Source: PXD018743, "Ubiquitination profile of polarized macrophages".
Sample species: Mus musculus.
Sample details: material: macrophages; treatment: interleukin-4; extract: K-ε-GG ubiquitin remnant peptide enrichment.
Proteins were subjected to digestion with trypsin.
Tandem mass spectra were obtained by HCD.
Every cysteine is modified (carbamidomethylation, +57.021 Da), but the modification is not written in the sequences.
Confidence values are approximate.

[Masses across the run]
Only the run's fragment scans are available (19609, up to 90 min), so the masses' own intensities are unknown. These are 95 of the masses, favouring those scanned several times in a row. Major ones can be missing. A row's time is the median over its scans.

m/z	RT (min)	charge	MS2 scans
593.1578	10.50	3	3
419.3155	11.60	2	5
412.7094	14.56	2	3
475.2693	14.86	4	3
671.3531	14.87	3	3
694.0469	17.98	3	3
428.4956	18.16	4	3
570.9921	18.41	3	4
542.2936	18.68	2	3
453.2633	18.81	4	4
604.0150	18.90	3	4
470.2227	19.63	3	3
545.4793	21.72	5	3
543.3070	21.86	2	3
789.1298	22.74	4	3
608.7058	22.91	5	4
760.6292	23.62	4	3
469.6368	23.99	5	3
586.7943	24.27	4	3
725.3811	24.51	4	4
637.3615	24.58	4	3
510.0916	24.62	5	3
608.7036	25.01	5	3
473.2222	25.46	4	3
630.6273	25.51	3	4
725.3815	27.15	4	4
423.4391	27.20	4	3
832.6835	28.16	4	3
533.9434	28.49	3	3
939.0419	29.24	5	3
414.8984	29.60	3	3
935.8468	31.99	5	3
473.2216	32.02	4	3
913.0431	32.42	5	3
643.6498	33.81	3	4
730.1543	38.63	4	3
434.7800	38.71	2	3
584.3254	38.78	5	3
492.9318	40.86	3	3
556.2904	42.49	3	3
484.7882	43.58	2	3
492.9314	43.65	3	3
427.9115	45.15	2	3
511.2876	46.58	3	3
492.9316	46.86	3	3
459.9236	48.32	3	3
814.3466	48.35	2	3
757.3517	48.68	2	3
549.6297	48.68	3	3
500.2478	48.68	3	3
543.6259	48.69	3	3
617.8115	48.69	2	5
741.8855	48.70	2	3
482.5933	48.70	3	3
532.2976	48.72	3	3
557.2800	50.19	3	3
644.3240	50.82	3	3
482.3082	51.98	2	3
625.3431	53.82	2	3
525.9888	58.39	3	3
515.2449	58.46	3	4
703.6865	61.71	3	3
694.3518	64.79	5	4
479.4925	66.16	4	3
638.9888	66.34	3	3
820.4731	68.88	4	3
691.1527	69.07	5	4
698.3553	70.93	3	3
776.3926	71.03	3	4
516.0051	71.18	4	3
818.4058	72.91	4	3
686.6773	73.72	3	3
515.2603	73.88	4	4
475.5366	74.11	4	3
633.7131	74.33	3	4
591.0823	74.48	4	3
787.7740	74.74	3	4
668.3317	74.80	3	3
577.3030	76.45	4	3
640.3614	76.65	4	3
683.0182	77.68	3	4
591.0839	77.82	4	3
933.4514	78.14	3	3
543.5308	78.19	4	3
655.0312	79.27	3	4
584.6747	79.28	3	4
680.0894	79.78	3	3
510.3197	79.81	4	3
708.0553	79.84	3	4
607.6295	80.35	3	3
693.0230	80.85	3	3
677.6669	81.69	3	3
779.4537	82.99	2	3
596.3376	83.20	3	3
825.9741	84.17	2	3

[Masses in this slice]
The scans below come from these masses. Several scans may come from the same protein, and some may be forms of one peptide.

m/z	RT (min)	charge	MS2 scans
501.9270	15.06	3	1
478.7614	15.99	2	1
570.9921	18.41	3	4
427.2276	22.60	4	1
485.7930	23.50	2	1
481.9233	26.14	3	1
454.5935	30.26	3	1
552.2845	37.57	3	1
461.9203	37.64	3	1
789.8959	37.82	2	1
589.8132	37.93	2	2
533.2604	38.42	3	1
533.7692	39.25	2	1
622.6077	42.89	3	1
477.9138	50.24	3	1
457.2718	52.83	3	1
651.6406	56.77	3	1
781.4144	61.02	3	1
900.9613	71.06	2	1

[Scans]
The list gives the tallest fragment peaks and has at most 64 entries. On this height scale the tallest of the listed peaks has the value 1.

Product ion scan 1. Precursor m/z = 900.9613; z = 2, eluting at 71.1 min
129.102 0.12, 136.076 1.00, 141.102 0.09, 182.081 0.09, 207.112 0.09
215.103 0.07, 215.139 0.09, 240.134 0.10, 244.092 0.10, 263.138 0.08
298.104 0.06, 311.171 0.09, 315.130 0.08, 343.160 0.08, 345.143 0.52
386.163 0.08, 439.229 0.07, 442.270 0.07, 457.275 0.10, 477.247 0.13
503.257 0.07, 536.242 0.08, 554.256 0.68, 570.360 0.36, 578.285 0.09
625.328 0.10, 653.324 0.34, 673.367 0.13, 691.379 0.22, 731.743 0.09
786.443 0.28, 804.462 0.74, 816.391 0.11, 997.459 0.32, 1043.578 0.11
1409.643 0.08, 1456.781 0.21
First choice: SFK[GG]TILPAAAQDVYY (very strong)
Peak assignments:
136.076	imm(Y)
182.081	y1
207.112	a2
215.103	int DV
215.139	int TI
240.134	int PAA
244.092	int QD
263.138	int VY
311.171	int PAAA
315.130	int AQD
343.160	int QDV
345.143	y2
439.229	int PAAAQ
457.275	int K[GG]TI
477.247	b3
554.256	int PAAAQD
570.360	int K[GG]TIL
578.285	b4
673.367	b5-H2O
691.379	b5
786.443	b6-H2O
804.462	b6
997.459	y9
1043.578	b9
1456.781	b13

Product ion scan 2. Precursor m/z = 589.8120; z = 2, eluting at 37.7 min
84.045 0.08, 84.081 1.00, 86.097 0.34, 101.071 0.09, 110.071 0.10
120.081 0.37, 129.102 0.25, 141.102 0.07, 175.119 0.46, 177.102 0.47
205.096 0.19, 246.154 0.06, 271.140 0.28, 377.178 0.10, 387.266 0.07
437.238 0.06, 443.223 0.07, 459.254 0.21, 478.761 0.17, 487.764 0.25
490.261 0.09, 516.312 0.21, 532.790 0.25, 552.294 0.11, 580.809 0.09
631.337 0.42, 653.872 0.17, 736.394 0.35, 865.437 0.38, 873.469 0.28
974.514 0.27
First choice: GFTK[GG]DEVIR (very strong)
Peak assignments:
84.045	imm(E-H2O)
86.097	imm(L/I)
120.081	imm(F)
175.119	y1
177.102	a2
205.096	b2
387.266	y3
437.238	y6++
478.761	y7-H2O++
487.764	y7++
516.312	y4
552.294	y8-H2O++
580.809	precursor-H2O++
631.337	y5
873.469	y6
974.514	y7

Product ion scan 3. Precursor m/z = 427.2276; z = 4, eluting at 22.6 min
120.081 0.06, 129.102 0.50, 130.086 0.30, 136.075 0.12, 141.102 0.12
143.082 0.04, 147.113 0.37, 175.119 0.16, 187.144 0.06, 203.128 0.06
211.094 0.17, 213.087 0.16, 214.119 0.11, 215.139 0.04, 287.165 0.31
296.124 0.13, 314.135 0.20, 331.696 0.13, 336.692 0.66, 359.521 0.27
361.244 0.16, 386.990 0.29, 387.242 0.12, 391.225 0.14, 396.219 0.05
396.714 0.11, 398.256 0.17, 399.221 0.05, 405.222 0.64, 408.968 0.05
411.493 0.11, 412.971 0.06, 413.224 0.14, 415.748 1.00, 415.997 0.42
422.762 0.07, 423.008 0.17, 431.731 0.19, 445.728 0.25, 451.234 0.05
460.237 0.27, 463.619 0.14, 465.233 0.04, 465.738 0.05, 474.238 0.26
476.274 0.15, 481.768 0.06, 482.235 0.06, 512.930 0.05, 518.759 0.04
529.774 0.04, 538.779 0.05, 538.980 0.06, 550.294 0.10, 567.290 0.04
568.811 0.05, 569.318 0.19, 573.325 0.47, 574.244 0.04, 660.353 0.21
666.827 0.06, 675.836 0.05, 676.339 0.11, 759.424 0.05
First choice: LK[GG]ETHSHVSPDTIK (very strong)
Peak assignments:
129.102	y1-H2O
130.086	y1-NH3
147.113	y1
287.165	y5++
296.124	int PDT-H2O
314.135	int PDT
361.244	y3
465.233	b7-H2O++
465.738	b7-H2O++ M+1
474.238	b7++
476.274	y4
567.290	b9++
573.325	y5
660.353	y6
666.827	y12-H2O++
675.836	y12++
759.424	y7

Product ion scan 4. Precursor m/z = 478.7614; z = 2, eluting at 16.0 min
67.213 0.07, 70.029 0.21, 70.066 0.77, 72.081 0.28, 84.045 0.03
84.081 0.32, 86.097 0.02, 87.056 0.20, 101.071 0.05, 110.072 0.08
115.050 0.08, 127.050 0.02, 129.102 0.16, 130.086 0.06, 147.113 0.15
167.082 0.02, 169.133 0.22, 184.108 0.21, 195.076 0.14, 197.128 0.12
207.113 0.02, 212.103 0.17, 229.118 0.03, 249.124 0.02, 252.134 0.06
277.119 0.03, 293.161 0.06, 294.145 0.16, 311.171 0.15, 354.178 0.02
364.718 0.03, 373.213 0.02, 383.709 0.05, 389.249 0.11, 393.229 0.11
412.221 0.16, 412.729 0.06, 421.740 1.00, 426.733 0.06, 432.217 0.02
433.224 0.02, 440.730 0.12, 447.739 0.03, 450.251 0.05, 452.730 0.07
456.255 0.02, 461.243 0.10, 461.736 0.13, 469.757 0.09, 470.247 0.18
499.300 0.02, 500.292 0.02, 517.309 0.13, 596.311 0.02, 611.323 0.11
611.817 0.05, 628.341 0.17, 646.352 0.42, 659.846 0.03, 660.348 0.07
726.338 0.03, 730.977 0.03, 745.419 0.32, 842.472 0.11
First choice: NPVEQK[GG]K (very strong)
Peak assignments:
70.066	imm(P)
72.081	imm(V)
84.045	imm(E-H2O)
84.081	imm(K-NH3)
87.056	a1
101.071	imm(Q)
129.102	y1-H2O
130.086	y1-NH3
147.113	y1
169.133	int PV-CO
184.108	a2
195.076	b2-NH3
197.128	int PV
212.103	b2
229.118	int VE
293.161	b3-H2O
294.145	b3-NH3
311.171	b3
373.213	y5++
389.249	y2
421.740	y6++
469.757	precursor-H2O++
470.247	precursor-NH3++
499.300	y3-H2O
517.309	y3
628.341	y4-H2O
646.352	y4
745.419	y5
842.472	y6

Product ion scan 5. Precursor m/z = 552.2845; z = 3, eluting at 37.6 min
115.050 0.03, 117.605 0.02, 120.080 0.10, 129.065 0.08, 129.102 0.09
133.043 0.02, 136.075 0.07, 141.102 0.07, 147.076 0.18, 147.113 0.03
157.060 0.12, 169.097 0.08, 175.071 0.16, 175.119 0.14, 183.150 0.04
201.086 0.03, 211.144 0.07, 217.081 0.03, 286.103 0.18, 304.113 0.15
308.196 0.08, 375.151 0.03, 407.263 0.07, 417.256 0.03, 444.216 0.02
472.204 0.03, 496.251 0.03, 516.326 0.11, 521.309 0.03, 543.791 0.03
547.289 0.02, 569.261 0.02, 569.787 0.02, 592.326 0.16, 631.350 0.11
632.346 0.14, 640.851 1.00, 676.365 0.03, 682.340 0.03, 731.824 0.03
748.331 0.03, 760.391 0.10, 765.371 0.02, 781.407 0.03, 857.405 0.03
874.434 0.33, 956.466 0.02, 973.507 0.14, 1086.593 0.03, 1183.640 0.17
First choice: SSEAPPLVNEDVK[GG]R (very strong)
Peak assignments:
141.102	int AP-CO
147.076	a2
157.060	b2-H2O
169.097	int AP
175.071	b2
175.119	y1
183.150	int PL-CO
201.086	int EA
211.144	int PL
217.081	int SE
286.103	b3-H2O
304.113	b3
308.196	int PPL
375.151	b4
407.263	int PPLV
417.256	y2
472.204	b5
516.326	y3
521.309	int PPLVN
543.791	y8++
569.261	b6
592.326	y9++
631.350	y4
632.346	y10-NH3++
640.851	y10++
676.365	y11++
682.340	b7
760.391	y5
781.407	b8
857.405	y6-NH3
874.434	y6
956.466	y7-NH3
973.507	y7
1086.593	y8
1183.640	y9

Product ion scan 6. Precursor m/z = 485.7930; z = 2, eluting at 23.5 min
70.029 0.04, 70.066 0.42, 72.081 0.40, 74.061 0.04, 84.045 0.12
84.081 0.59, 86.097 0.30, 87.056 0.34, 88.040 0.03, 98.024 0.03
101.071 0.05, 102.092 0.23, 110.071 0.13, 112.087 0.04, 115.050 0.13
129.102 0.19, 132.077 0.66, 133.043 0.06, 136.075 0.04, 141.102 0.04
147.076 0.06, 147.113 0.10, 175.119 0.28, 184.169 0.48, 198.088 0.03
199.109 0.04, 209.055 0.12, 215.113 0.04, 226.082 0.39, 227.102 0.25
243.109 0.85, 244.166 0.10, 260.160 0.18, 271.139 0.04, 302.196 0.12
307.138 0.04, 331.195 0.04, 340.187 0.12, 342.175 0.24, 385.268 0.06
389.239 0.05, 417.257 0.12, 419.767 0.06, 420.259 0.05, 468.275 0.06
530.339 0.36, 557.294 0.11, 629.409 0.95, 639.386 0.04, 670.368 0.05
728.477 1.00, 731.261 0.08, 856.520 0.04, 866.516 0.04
First choice: unassigned

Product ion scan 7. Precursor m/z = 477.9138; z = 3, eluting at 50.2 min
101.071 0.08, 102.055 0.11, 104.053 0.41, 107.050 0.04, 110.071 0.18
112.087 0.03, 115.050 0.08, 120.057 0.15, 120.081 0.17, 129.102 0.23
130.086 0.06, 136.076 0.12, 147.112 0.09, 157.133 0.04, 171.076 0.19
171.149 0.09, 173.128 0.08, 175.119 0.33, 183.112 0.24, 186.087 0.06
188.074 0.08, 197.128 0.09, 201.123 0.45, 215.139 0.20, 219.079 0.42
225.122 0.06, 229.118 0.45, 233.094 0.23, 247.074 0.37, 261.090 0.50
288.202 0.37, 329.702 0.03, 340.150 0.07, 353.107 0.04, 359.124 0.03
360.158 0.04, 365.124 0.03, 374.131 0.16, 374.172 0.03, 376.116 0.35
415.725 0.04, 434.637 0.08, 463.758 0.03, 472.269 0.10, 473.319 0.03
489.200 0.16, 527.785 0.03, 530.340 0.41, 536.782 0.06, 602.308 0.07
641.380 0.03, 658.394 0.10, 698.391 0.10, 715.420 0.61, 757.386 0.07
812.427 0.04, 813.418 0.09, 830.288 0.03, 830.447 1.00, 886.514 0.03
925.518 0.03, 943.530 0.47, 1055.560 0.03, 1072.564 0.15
First choice: LDMEIDGQK[GG]LR (very strong)
Peak assignments:
101.071	imm(Q)
102.055	imm(E)
104.053	imm(M)
112.087	imm(R-NH3)
175.119	y1
186.087	int GQ
201.123	a2
219.079	int DM-CO
229.118	b2
233.094	int ME-CO
247.074	int DM
261.090	int ME
288.202	y2
329.702	y4++
360.158	b3
374.172	int MEI
376.116	int DME
415.725	y6++
463.758	y7-NH3++
472.269	y7++
489.200	b4
527.785	y8-H2O++
530.340	y3
602.308	y9++
658.394	y4
698.391	y5-NH3
715.420	y5
813.418	y6-NH3
830.447	y6
925.518	y7-H2O
943.530	y7
1072.564	y8

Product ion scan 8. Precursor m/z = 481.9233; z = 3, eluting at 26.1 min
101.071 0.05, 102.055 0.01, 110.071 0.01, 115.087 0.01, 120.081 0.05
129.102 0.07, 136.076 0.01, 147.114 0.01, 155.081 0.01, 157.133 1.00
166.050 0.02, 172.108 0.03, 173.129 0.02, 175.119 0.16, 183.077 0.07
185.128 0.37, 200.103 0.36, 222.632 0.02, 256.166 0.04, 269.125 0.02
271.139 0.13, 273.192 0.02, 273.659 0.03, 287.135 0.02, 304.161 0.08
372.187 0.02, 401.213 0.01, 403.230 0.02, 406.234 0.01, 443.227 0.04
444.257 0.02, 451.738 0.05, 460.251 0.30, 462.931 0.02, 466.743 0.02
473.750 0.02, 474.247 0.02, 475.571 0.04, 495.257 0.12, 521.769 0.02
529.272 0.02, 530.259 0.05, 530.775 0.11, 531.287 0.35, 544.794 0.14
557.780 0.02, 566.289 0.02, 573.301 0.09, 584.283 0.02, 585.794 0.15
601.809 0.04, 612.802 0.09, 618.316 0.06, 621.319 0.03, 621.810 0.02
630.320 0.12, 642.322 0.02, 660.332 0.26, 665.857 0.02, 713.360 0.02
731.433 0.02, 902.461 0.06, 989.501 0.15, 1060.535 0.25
First choice: AIAQASK[GG]EAGVER (very strong)
Peak assignments:
101.071	imm(Q)
102.055	imm(E)
157.133	a2
172.108	int AQ-CO
175.119	y1
185.128	b2
200.103	int AQ
256.166	b3
271.139	int AQA
287.135	y2-NH3
304.161	y2
372.187	int K[GG]E
401.213	int ASK[GG]
403.230	y3
443.227	y4-NH3
451.738	y7++
460.251	y4
495.257	y8++
521.769	y9-H2O++
529.272	int QASK[GG]
530.259	int ASK[GG]E
530.775	y9++
531.287	y5
585.794	y10-H2O++
621.319	y11-H2O++
621.810	y11-NH3++
630.320	y11++
642.322	y6-H2O
660.332	y6
902.461	y7
989.501	y8
1060.535	y9

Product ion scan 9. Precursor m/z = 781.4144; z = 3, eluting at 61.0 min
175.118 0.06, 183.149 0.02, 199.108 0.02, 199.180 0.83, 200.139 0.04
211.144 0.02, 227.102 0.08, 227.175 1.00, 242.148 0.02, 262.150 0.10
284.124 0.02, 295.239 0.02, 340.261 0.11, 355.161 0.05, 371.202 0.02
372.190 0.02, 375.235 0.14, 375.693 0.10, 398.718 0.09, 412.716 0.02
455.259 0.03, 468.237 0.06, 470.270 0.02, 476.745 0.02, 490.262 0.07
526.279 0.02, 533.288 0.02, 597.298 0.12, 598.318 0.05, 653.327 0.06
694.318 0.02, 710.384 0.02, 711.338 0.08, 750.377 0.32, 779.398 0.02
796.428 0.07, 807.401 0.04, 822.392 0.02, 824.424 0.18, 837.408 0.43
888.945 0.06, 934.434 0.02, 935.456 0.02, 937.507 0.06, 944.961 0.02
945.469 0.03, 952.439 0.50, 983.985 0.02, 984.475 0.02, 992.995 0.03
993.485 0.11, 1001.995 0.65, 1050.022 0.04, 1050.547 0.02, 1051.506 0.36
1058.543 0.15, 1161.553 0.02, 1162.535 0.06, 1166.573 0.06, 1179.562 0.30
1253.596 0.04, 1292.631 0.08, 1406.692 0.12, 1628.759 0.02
First choice: IILPEGAK[GG]NIQVDSPYDISR (very strong)
Peak assignments:
175.118	y1
183.149	int LP-CO
199.108	int PE-CO
199.180	a2
211.144	int LP
227.102	int PE
227.175	b2
242.148	int IQ
262.150	y2
284.124	int PEG
340.261	b3
355.161	int PEGA
371.202	int GAK[GG]
375.235	y3
375.693	y6++
455.259	int NIQV
470.270	int K[GG]NI
490.262	y4
597.298	int PEGAK[GG]
653.327	y5
711.338	int PEGAK[GG]N
750.377	y6
837.408	y7
888.945	y15++
934.434	y8-H2O
944.961	y16-NH3++
945.469	y16-NH3++ M+1
952.439	y8
992.995	y17-H2O++
993.485	y17-NH3++
1001.995	y17++
1050.022	y18-NH3++
1051.506	y9
1058.543	y18++
1161.553	y10-H2O
1162.535	y10-NH3
1179.562	y10
1292.631	y11
1406.692	y12

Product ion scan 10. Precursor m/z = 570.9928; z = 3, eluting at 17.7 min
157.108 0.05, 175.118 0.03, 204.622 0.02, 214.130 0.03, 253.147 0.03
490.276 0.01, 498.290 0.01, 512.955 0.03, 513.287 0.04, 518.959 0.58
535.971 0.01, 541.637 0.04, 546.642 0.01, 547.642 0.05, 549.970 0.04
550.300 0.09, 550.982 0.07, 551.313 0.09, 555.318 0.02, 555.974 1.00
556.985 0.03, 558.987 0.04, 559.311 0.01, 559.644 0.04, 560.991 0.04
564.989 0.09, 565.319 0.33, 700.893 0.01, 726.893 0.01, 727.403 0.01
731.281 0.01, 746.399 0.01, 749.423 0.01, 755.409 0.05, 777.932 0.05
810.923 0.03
First choice: no peptide assigned

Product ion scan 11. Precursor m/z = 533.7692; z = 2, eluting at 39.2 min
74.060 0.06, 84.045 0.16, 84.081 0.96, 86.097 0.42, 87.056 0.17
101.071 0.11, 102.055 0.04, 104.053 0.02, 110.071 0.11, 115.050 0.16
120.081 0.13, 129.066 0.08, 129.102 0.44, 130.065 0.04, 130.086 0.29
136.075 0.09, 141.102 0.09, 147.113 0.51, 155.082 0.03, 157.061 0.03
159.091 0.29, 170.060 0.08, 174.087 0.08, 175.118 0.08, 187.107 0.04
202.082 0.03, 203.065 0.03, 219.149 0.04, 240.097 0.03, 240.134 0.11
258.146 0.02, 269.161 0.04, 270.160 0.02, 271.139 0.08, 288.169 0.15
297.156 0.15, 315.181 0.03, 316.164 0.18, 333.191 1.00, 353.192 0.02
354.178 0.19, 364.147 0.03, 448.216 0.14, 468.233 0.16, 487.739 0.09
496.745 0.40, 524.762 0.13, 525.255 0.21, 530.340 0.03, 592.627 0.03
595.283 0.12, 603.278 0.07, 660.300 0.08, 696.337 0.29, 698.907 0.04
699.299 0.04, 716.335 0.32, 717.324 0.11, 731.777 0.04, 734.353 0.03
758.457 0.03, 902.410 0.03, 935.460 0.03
First choice: QK[GG]TFDWK (very strong)
Peak assignments:
74.060	imm(T)
84.045	imm(Q-NH3)
84.081	imm(K-NH3)
101.071	a1
120.081	imm(F)
129.102	y1-H2O
130.086	y1-NH3
147.113	y1
159.091	imm(W)
315.181	y2-H2O
316.164	y2-NH3
333.191	y2
353.192	b2-H2O
354.178	b2-NH3
364.147	int TFD
448.216	y3
524.762	precursor-H2O++
525.255	precursor-NH3++
595.283	y4
696.337	y5
716.335	b5-H2O
717.324	b5-NH3
734.353	b5
902.410	b6-H2O

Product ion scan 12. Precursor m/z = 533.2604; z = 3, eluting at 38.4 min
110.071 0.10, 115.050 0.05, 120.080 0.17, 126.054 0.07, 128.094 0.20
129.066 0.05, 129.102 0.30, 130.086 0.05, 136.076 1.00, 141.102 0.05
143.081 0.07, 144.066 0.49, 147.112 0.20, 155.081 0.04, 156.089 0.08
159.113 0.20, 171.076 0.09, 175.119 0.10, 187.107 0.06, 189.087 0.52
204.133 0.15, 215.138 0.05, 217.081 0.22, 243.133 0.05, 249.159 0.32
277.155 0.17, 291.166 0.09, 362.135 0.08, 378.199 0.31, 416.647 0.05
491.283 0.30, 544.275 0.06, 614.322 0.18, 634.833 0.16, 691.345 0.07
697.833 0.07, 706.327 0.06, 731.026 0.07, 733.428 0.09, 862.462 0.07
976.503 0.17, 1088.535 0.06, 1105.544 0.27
First choice: DTYLENEK[GG]LSSGK (very strong)
Peak assignments:
129.102	y1-H2O
130.086	y1-NH3
136.076	imm(Y)
147.112	y1
187.107	y2-NH3
189.087	a2
204.133	y2
215.138	int LE-CO
217.081	b2
243.133	int LE
249.159	int YL-CO
277.155	int YL
291.166	y3
362.135	b3-H2O
378.199	y4
491.283	y5
544.275	y9-H2O++
691.345	y11++
697.833	b11++
733.428	y6
862.462	y7
976.503	y8
1088.535	y9-NH3
1105.544	y9

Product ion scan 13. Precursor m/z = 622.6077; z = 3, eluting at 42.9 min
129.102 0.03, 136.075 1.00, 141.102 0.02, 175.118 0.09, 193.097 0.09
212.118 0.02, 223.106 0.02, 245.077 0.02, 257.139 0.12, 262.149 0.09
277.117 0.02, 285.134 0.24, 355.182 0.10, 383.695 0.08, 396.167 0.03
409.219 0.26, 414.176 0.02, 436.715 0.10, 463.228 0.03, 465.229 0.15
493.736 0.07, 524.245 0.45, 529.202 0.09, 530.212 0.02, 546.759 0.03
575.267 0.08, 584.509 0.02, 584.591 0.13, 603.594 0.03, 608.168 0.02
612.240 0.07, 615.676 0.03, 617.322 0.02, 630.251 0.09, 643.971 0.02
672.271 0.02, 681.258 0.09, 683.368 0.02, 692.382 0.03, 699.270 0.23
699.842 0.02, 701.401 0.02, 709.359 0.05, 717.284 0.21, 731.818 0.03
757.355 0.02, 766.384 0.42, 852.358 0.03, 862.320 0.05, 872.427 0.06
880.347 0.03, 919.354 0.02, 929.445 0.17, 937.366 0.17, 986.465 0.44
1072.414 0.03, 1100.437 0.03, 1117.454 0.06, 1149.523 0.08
First choice: HFEDTSYGYK[GG]DFSR (very strong)
Peak assignments:
136.075	imm(Y)
175.118	y1
245.077	int ED
257.139	a2
262.149	y2
277.117	int FE
285.134	b2
383.695	y5++
396.167	b3-H2O
409.219	y3
414.176	b3
463.228	int GYK[GG]
465.229	y6++
493.736	y7++
524.245	y4
529.202	b4
575.267	y8++
612.240	b5-H2O
630.251	b5
699.270	b6-H2O
717.284	b6
766.384	y5
880.347	b7
919.354	b8-H2O
929.445	y6
937.366	b8
986.465	y7
1100.437	b9
1149.523	y8

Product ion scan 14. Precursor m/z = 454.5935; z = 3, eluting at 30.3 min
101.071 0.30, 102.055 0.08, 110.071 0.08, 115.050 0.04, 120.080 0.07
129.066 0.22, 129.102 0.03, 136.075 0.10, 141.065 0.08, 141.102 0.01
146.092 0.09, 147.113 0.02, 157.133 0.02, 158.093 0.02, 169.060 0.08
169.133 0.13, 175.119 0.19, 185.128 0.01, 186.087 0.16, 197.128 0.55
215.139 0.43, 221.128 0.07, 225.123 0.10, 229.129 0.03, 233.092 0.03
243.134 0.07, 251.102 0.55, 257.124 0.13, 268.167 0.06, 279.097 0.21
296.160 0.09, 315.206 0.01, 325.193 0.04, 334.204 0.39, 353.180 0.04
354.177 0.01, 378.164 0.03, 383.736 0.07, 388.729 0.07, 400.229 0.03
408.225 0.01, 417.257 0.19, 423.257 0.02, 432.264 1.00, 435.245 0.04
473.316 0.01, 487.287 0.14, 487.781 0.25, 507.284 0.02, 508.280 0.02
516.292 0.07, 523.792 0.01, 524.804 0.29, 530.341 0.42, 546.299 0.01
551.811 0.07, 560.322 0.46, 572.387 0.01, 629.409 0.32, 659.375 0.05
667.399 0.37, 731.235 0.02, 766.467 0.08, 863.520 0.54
First choice: ELAGQPVHLK[GG]R (very strong)
Peak assignments:
101.071	imm(Q)
102.055	a1
110.071	imm(H)
129.066	int AG
157.133	int LA-CO
158.093	y1-NH3
169.133	int PV-CO
175.119	y1
185.128	int LA
186.087	int GQ
197.128	int PV
215.139	a2
225.123	b2-H2O
243.134	b2
257.124	int AGQ
296.160	b3-H2O
334.204	y4++
353.180	b4-H2O
354.177	int AGQP
383.736	y5++
400.229	y2-NH3
417.257	y2
432.264	y6++
487.781	y7-NH3++
516.292	y8-NH3++
524.804	y8++
530.341	y3
551.811	y9-NH3++
560.322	y9++
667.399	y4
766.467	y5
863.520	y6

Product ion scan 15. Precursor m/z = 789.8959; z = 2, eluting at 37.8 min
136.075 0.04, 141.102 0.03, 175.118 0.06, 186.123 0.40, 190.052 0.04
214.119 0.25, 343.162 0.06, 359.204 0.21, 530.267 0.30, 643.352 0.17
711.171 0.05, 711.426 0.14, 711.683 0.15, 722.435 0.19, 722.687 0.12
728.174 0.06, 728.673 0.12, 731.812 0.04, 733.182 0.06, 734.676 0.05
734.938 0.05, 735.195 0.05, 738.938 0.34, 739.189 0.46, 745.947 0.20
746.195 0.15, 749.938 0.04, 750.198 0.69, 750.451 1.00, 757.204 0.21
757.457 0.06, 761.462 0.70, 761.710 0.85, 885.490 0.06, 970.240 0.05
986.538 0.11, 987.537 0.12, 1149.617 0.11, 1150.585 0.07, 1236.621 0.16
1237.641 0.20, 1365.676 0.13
First choice: NVESYTK[GG]LGNPSR (very strong)
Peak assignments:
136.075	imm(Y)
175.118	y1
186.123	a2
214.119	b2
343.162	b3
359.204	y3
530.267	y5
643.352	y6
885.490	y7
986.538	y8
987.537	y8 M+1
1236.621	y10
1365.676	y11

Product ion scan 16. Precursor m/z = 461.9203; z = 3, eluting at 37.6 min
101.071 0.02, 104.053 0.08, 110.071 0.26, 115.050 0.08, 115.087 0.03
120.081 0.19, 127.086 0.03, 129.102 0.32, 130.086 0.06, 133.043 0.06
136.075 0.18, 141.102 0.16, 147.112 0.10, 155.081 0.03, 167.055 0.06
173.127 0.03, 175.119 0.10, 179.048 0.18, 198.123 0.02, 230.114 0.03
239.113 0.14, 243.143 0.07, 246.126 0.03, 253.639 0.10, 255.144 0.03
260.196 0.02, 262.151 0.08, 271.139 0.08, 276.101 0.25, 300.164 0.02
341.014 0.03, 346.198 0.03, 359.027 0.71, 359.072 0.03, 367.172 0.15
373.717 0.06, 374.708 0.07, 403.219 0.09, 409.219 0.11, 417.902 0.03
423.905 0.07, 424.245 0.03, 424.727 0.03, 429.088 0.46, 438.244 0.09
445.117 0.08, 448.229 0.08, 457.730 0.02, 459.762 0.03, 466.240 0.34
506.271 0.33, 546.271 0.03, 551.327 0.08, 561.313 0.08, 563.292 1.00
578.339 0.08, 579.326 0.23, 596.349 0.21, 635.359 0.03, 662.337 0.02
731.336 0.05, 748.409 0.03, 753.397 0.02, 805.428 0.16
First choice: HTGAVLK[GG]GPFSR (very strong)
Peak assignments:
110.071	imm(H)
120.081	imm(F)
127.086	int GP-CO
155.081	int GP
175.119	y1
230.114	int TGA
239.113	b2
253.639	y4++
262.151	y2
300.164	int K[GG]G
367.172	b4
403.219	y6++
409.219	y3
438.244	a5
448.229	b5-H2O
459.762	y7++
466.240	b5
506.271	y4
546.271	y5-NH3
551.327	a6
561.313	b6-H2O
563.292	y5
579.326	b6
805.428	y6

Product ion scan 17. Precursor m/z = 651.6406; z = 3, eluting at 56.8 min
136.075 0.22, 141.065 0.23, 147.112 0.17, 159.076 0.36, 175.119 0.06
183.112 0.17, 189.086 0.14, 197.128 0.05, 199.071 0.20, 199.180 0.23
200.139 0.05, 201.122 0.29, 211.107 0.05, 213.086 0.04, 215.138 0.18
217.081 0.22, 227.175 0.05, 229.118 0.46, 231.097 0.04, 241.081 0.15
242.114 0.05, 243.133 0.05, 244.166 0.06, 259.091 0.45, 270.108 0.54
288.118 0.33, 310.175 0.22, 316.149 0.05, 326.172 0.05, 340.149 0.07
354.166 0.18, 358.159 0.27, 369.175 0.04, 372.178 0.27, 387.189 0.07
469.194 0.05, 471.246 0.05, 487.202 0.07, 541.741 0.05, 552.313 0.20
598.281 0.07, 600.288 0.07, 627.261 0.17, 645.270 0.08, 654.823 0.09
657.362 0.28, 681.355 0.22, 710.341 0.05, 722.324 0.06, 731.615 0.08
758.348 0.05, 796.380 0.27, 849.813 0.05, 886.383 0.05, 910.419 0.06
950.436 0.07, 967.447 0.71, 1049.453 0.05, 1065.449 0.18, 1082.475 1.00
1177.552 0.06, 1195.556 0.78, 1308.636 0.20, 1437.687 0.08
First choice: ASEVEEILDGNDEK[GG]YK (very strong)
Peak assignments:
136.075	imm(Y)
141.065	b2-H2O
147.112	y1
159.076	b2
189.086	int SE-CO
199.071	int SE-H2O
199.180	int IL-CO
201.122	int EV-CO
211.107	int EV-H2O
215.138	int EI-CO
217.081	int SE
227.175	int IL
229.118	int EV
231.097	int EE-CO
241.081	int EE-H2O
243.133	int EI
259.091	int EE
270.108	b3-H2O
288.118	b3
310.175	y2
316.149	int SEV
340.149	int EVE-H2O
354.166	int EEI-H2O
358.159	int EVE
369.175	b4-H2O
372.178	int EEI
387.189	b4
471.246	int VEEI
487.202	int EVEE
541.741	y8++
552.313	y3
598.281	y9++
627.261	b6-H2O
645.270	b6
654.823	y10++
681.355	y4
710.341	y11-H2O++
758.348	b7
796.380	y5
910.419	y6
967.447	y7
1065.449	y8-NH3
1082.475	y8
1177.552	y9-H2O
1195.556	y9
1308.636	y10
1437.687	y11

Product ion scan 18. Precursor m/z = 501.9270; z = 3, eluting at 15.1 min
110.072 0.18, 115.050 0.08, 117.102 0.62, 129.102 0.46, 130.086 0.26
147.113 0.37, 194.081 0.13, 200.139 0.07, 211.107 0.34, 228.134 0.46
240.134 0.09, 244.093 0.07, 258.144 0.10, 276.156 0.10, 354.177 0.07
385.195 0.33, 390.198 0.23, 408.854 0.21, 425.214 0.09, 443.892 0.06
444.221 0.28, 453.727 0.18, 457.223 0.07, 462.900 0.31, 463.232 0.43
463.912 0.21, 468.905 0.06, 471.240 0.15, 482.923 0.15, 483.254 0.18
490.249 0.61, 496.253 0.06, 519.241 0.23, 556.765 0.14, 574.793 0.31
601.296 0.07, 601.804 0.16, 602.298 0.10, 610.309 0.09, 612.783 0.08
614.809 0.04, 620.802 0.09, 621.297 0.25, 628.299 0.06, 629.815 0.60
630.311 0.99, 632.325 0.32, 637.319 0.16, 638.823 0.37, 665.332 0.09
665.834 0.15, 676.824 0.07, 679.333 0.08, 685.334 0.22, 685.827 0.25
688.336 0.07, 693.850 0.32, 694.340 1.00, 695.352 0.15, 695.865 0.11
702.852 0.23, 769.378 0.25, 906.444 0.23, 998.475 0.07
First choice: VQQK[GG]HHLENEK (very strong)
Peak assignments:
110.072	imm(H)
129.102	y1-H2O
130.086	y1-NH3
147.113	y1
200.139	a2
211.107	b2-NH3
228.134	b2
244.093	int EN
258.144	y2-H2O
276.156	y2
385.195	y6++
390.198	y3
453.727	y7++
468.905	y10+++
496.253	precursor-NH3+++
519.241	y4
574.793	y8++
614.809	b9++
629.815	y9-H2O++
630.311	y9-NH3++
632.325	y5
638.823	y9++
679.333	b10++
693.850	y10-H2O++
694.340	y10-NH3++
702.852	y10++
769.378	y6
906.444	y7

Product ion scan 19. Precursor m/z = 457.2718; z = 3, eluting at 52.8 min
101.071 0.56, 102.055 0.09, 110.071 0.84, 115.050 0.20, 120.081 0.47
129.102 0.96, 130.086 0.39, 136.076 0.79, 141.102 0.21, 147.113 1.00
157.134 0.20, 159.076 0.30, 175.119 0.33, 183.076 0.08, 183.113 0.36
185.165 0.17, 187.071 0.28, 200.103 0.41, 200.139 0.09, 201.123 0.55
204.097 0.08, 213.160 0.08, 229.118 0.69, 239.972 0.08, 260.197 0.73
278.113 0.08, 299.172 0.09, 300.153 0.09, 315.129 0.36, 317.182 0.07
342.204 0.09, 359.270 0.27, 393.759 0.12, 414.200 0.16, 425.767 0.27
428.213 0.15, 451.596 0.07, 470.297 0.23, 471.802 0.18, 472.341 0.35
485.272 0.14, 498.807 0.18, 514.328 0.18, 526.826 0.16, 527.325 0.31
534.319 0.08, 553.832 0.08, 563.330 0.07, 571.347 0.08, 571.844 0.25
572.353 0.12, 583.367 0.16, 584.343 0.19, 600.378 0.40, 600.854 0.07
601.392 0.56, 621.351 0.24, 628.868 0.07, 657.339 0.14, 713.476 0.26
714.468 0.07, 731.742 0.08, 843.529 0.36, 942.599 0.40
First choice: LDAQVK[GG]ELVLK (very strong)
Peak assignments:
101.071	imm(Q)
102.055	imm(E)
129.102	y1-H2O
130.086	y1-NH3
147.113	y1
201.123	a2
229.118	b2
260.197	y2
299.172	int AQV
300.153	b3
315.129	int DAQ
342.204	int ELV
414.200	int DAQV
428.213	b4
451.596	precursor-NH3+++
471.802	y7++
485.272	int K[GG]EL
526.826	y8-H2O++
527.325	y8-NH3++
571.347	y9++
584.343	int VK[GG]EL
601.392	y5
628.868	y10++
843.529	y6
942.599	y7

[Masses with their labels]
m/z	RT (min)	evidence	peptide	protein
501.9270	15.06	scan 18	VQQK[GG]HHLENEK	Mafb
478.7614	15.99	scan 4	NPVEQK[GG]K	Rasgrp2
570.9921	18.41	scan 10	unlabelled	-
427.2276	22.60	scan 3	LK[GG]ETHSHVSPDTIK	Rasgrp2
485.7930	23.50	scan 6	unlabelled	-
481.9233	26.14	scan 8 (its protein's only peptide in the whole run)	AIAQASK[GG]EAGVER	Ndufa9 (rests on one peptide)
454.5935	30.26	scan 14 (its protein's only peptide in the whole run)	ELAGQPVHLK[GG]R	Capn1 (rests on one peptide)
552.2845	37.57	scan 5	SSEAPPLVNEDVK[GG]R	Rpn1
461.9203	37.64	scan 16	HTGAVLK[GG]GPFSR	Rpn1
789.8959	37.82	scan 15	NVESYTK[GG]LGNPSR	Rpn1
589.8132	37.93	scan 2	GFTK[GG]DEVIR	Mafb
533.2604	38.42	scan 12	DTYLENEK[GG]LSSGK	Rpn1
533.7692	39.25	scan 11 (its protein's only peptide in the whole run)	QK[GG]TFDWK	Sla (rests on one peptide)
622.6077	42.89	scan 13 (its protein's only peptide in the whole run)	HFEDTSYGYK[GG]DFSR	Sesn1 (rests on one peptide)
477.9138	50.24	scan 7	LDMEIDGQK[GG]LR	Smarcb1
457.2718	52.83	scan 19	LDAQVK[GG]ELVLK	Rpn1
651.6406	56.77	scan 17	ASEVEEILDGNDEK[GG]YK	Smarcb1
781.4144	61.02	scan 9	IILPEGAK[GG]NIQVDSPYDISR	Rpn1
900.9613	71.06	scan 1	SFK[GG]TILPAAAQDVYY	Rpn1

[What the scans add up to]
- Scans 1, 5, 9, 12, 15, 16 and 19: 7 peptides of Dolichyl-diphosphooligosaccharide--protein glycosyltransferase subunit 1 (Rpn1, Q91YQ5). These scans cover residues 26-39, 182-194, 253-264, 280-294, 373-392, 555-565 and 581-593 of its 608 residues.
- Scans 2 and 18: 2 peptides of Transcription factor MafB (Mafb, P54841). These scans cover residues 230-238 and 260-270 of its 323 residues.
- Scans 3 and 4: 2 peptides of RAS guanyl-releasing protein 2 (Rasgrp2, Q9QUG9). These scans cover residues 137-143 and 258-271 of its 608 residues.
- Scans 7 and 17: 2 peptides of SWI/SNF-related matrix-associated actin-dependent regulator of chromatin subfamily B member 1 (Smarcb1, Q9Z0H3). These scans cover residues 93-108 and 191-201 of its 385 residues.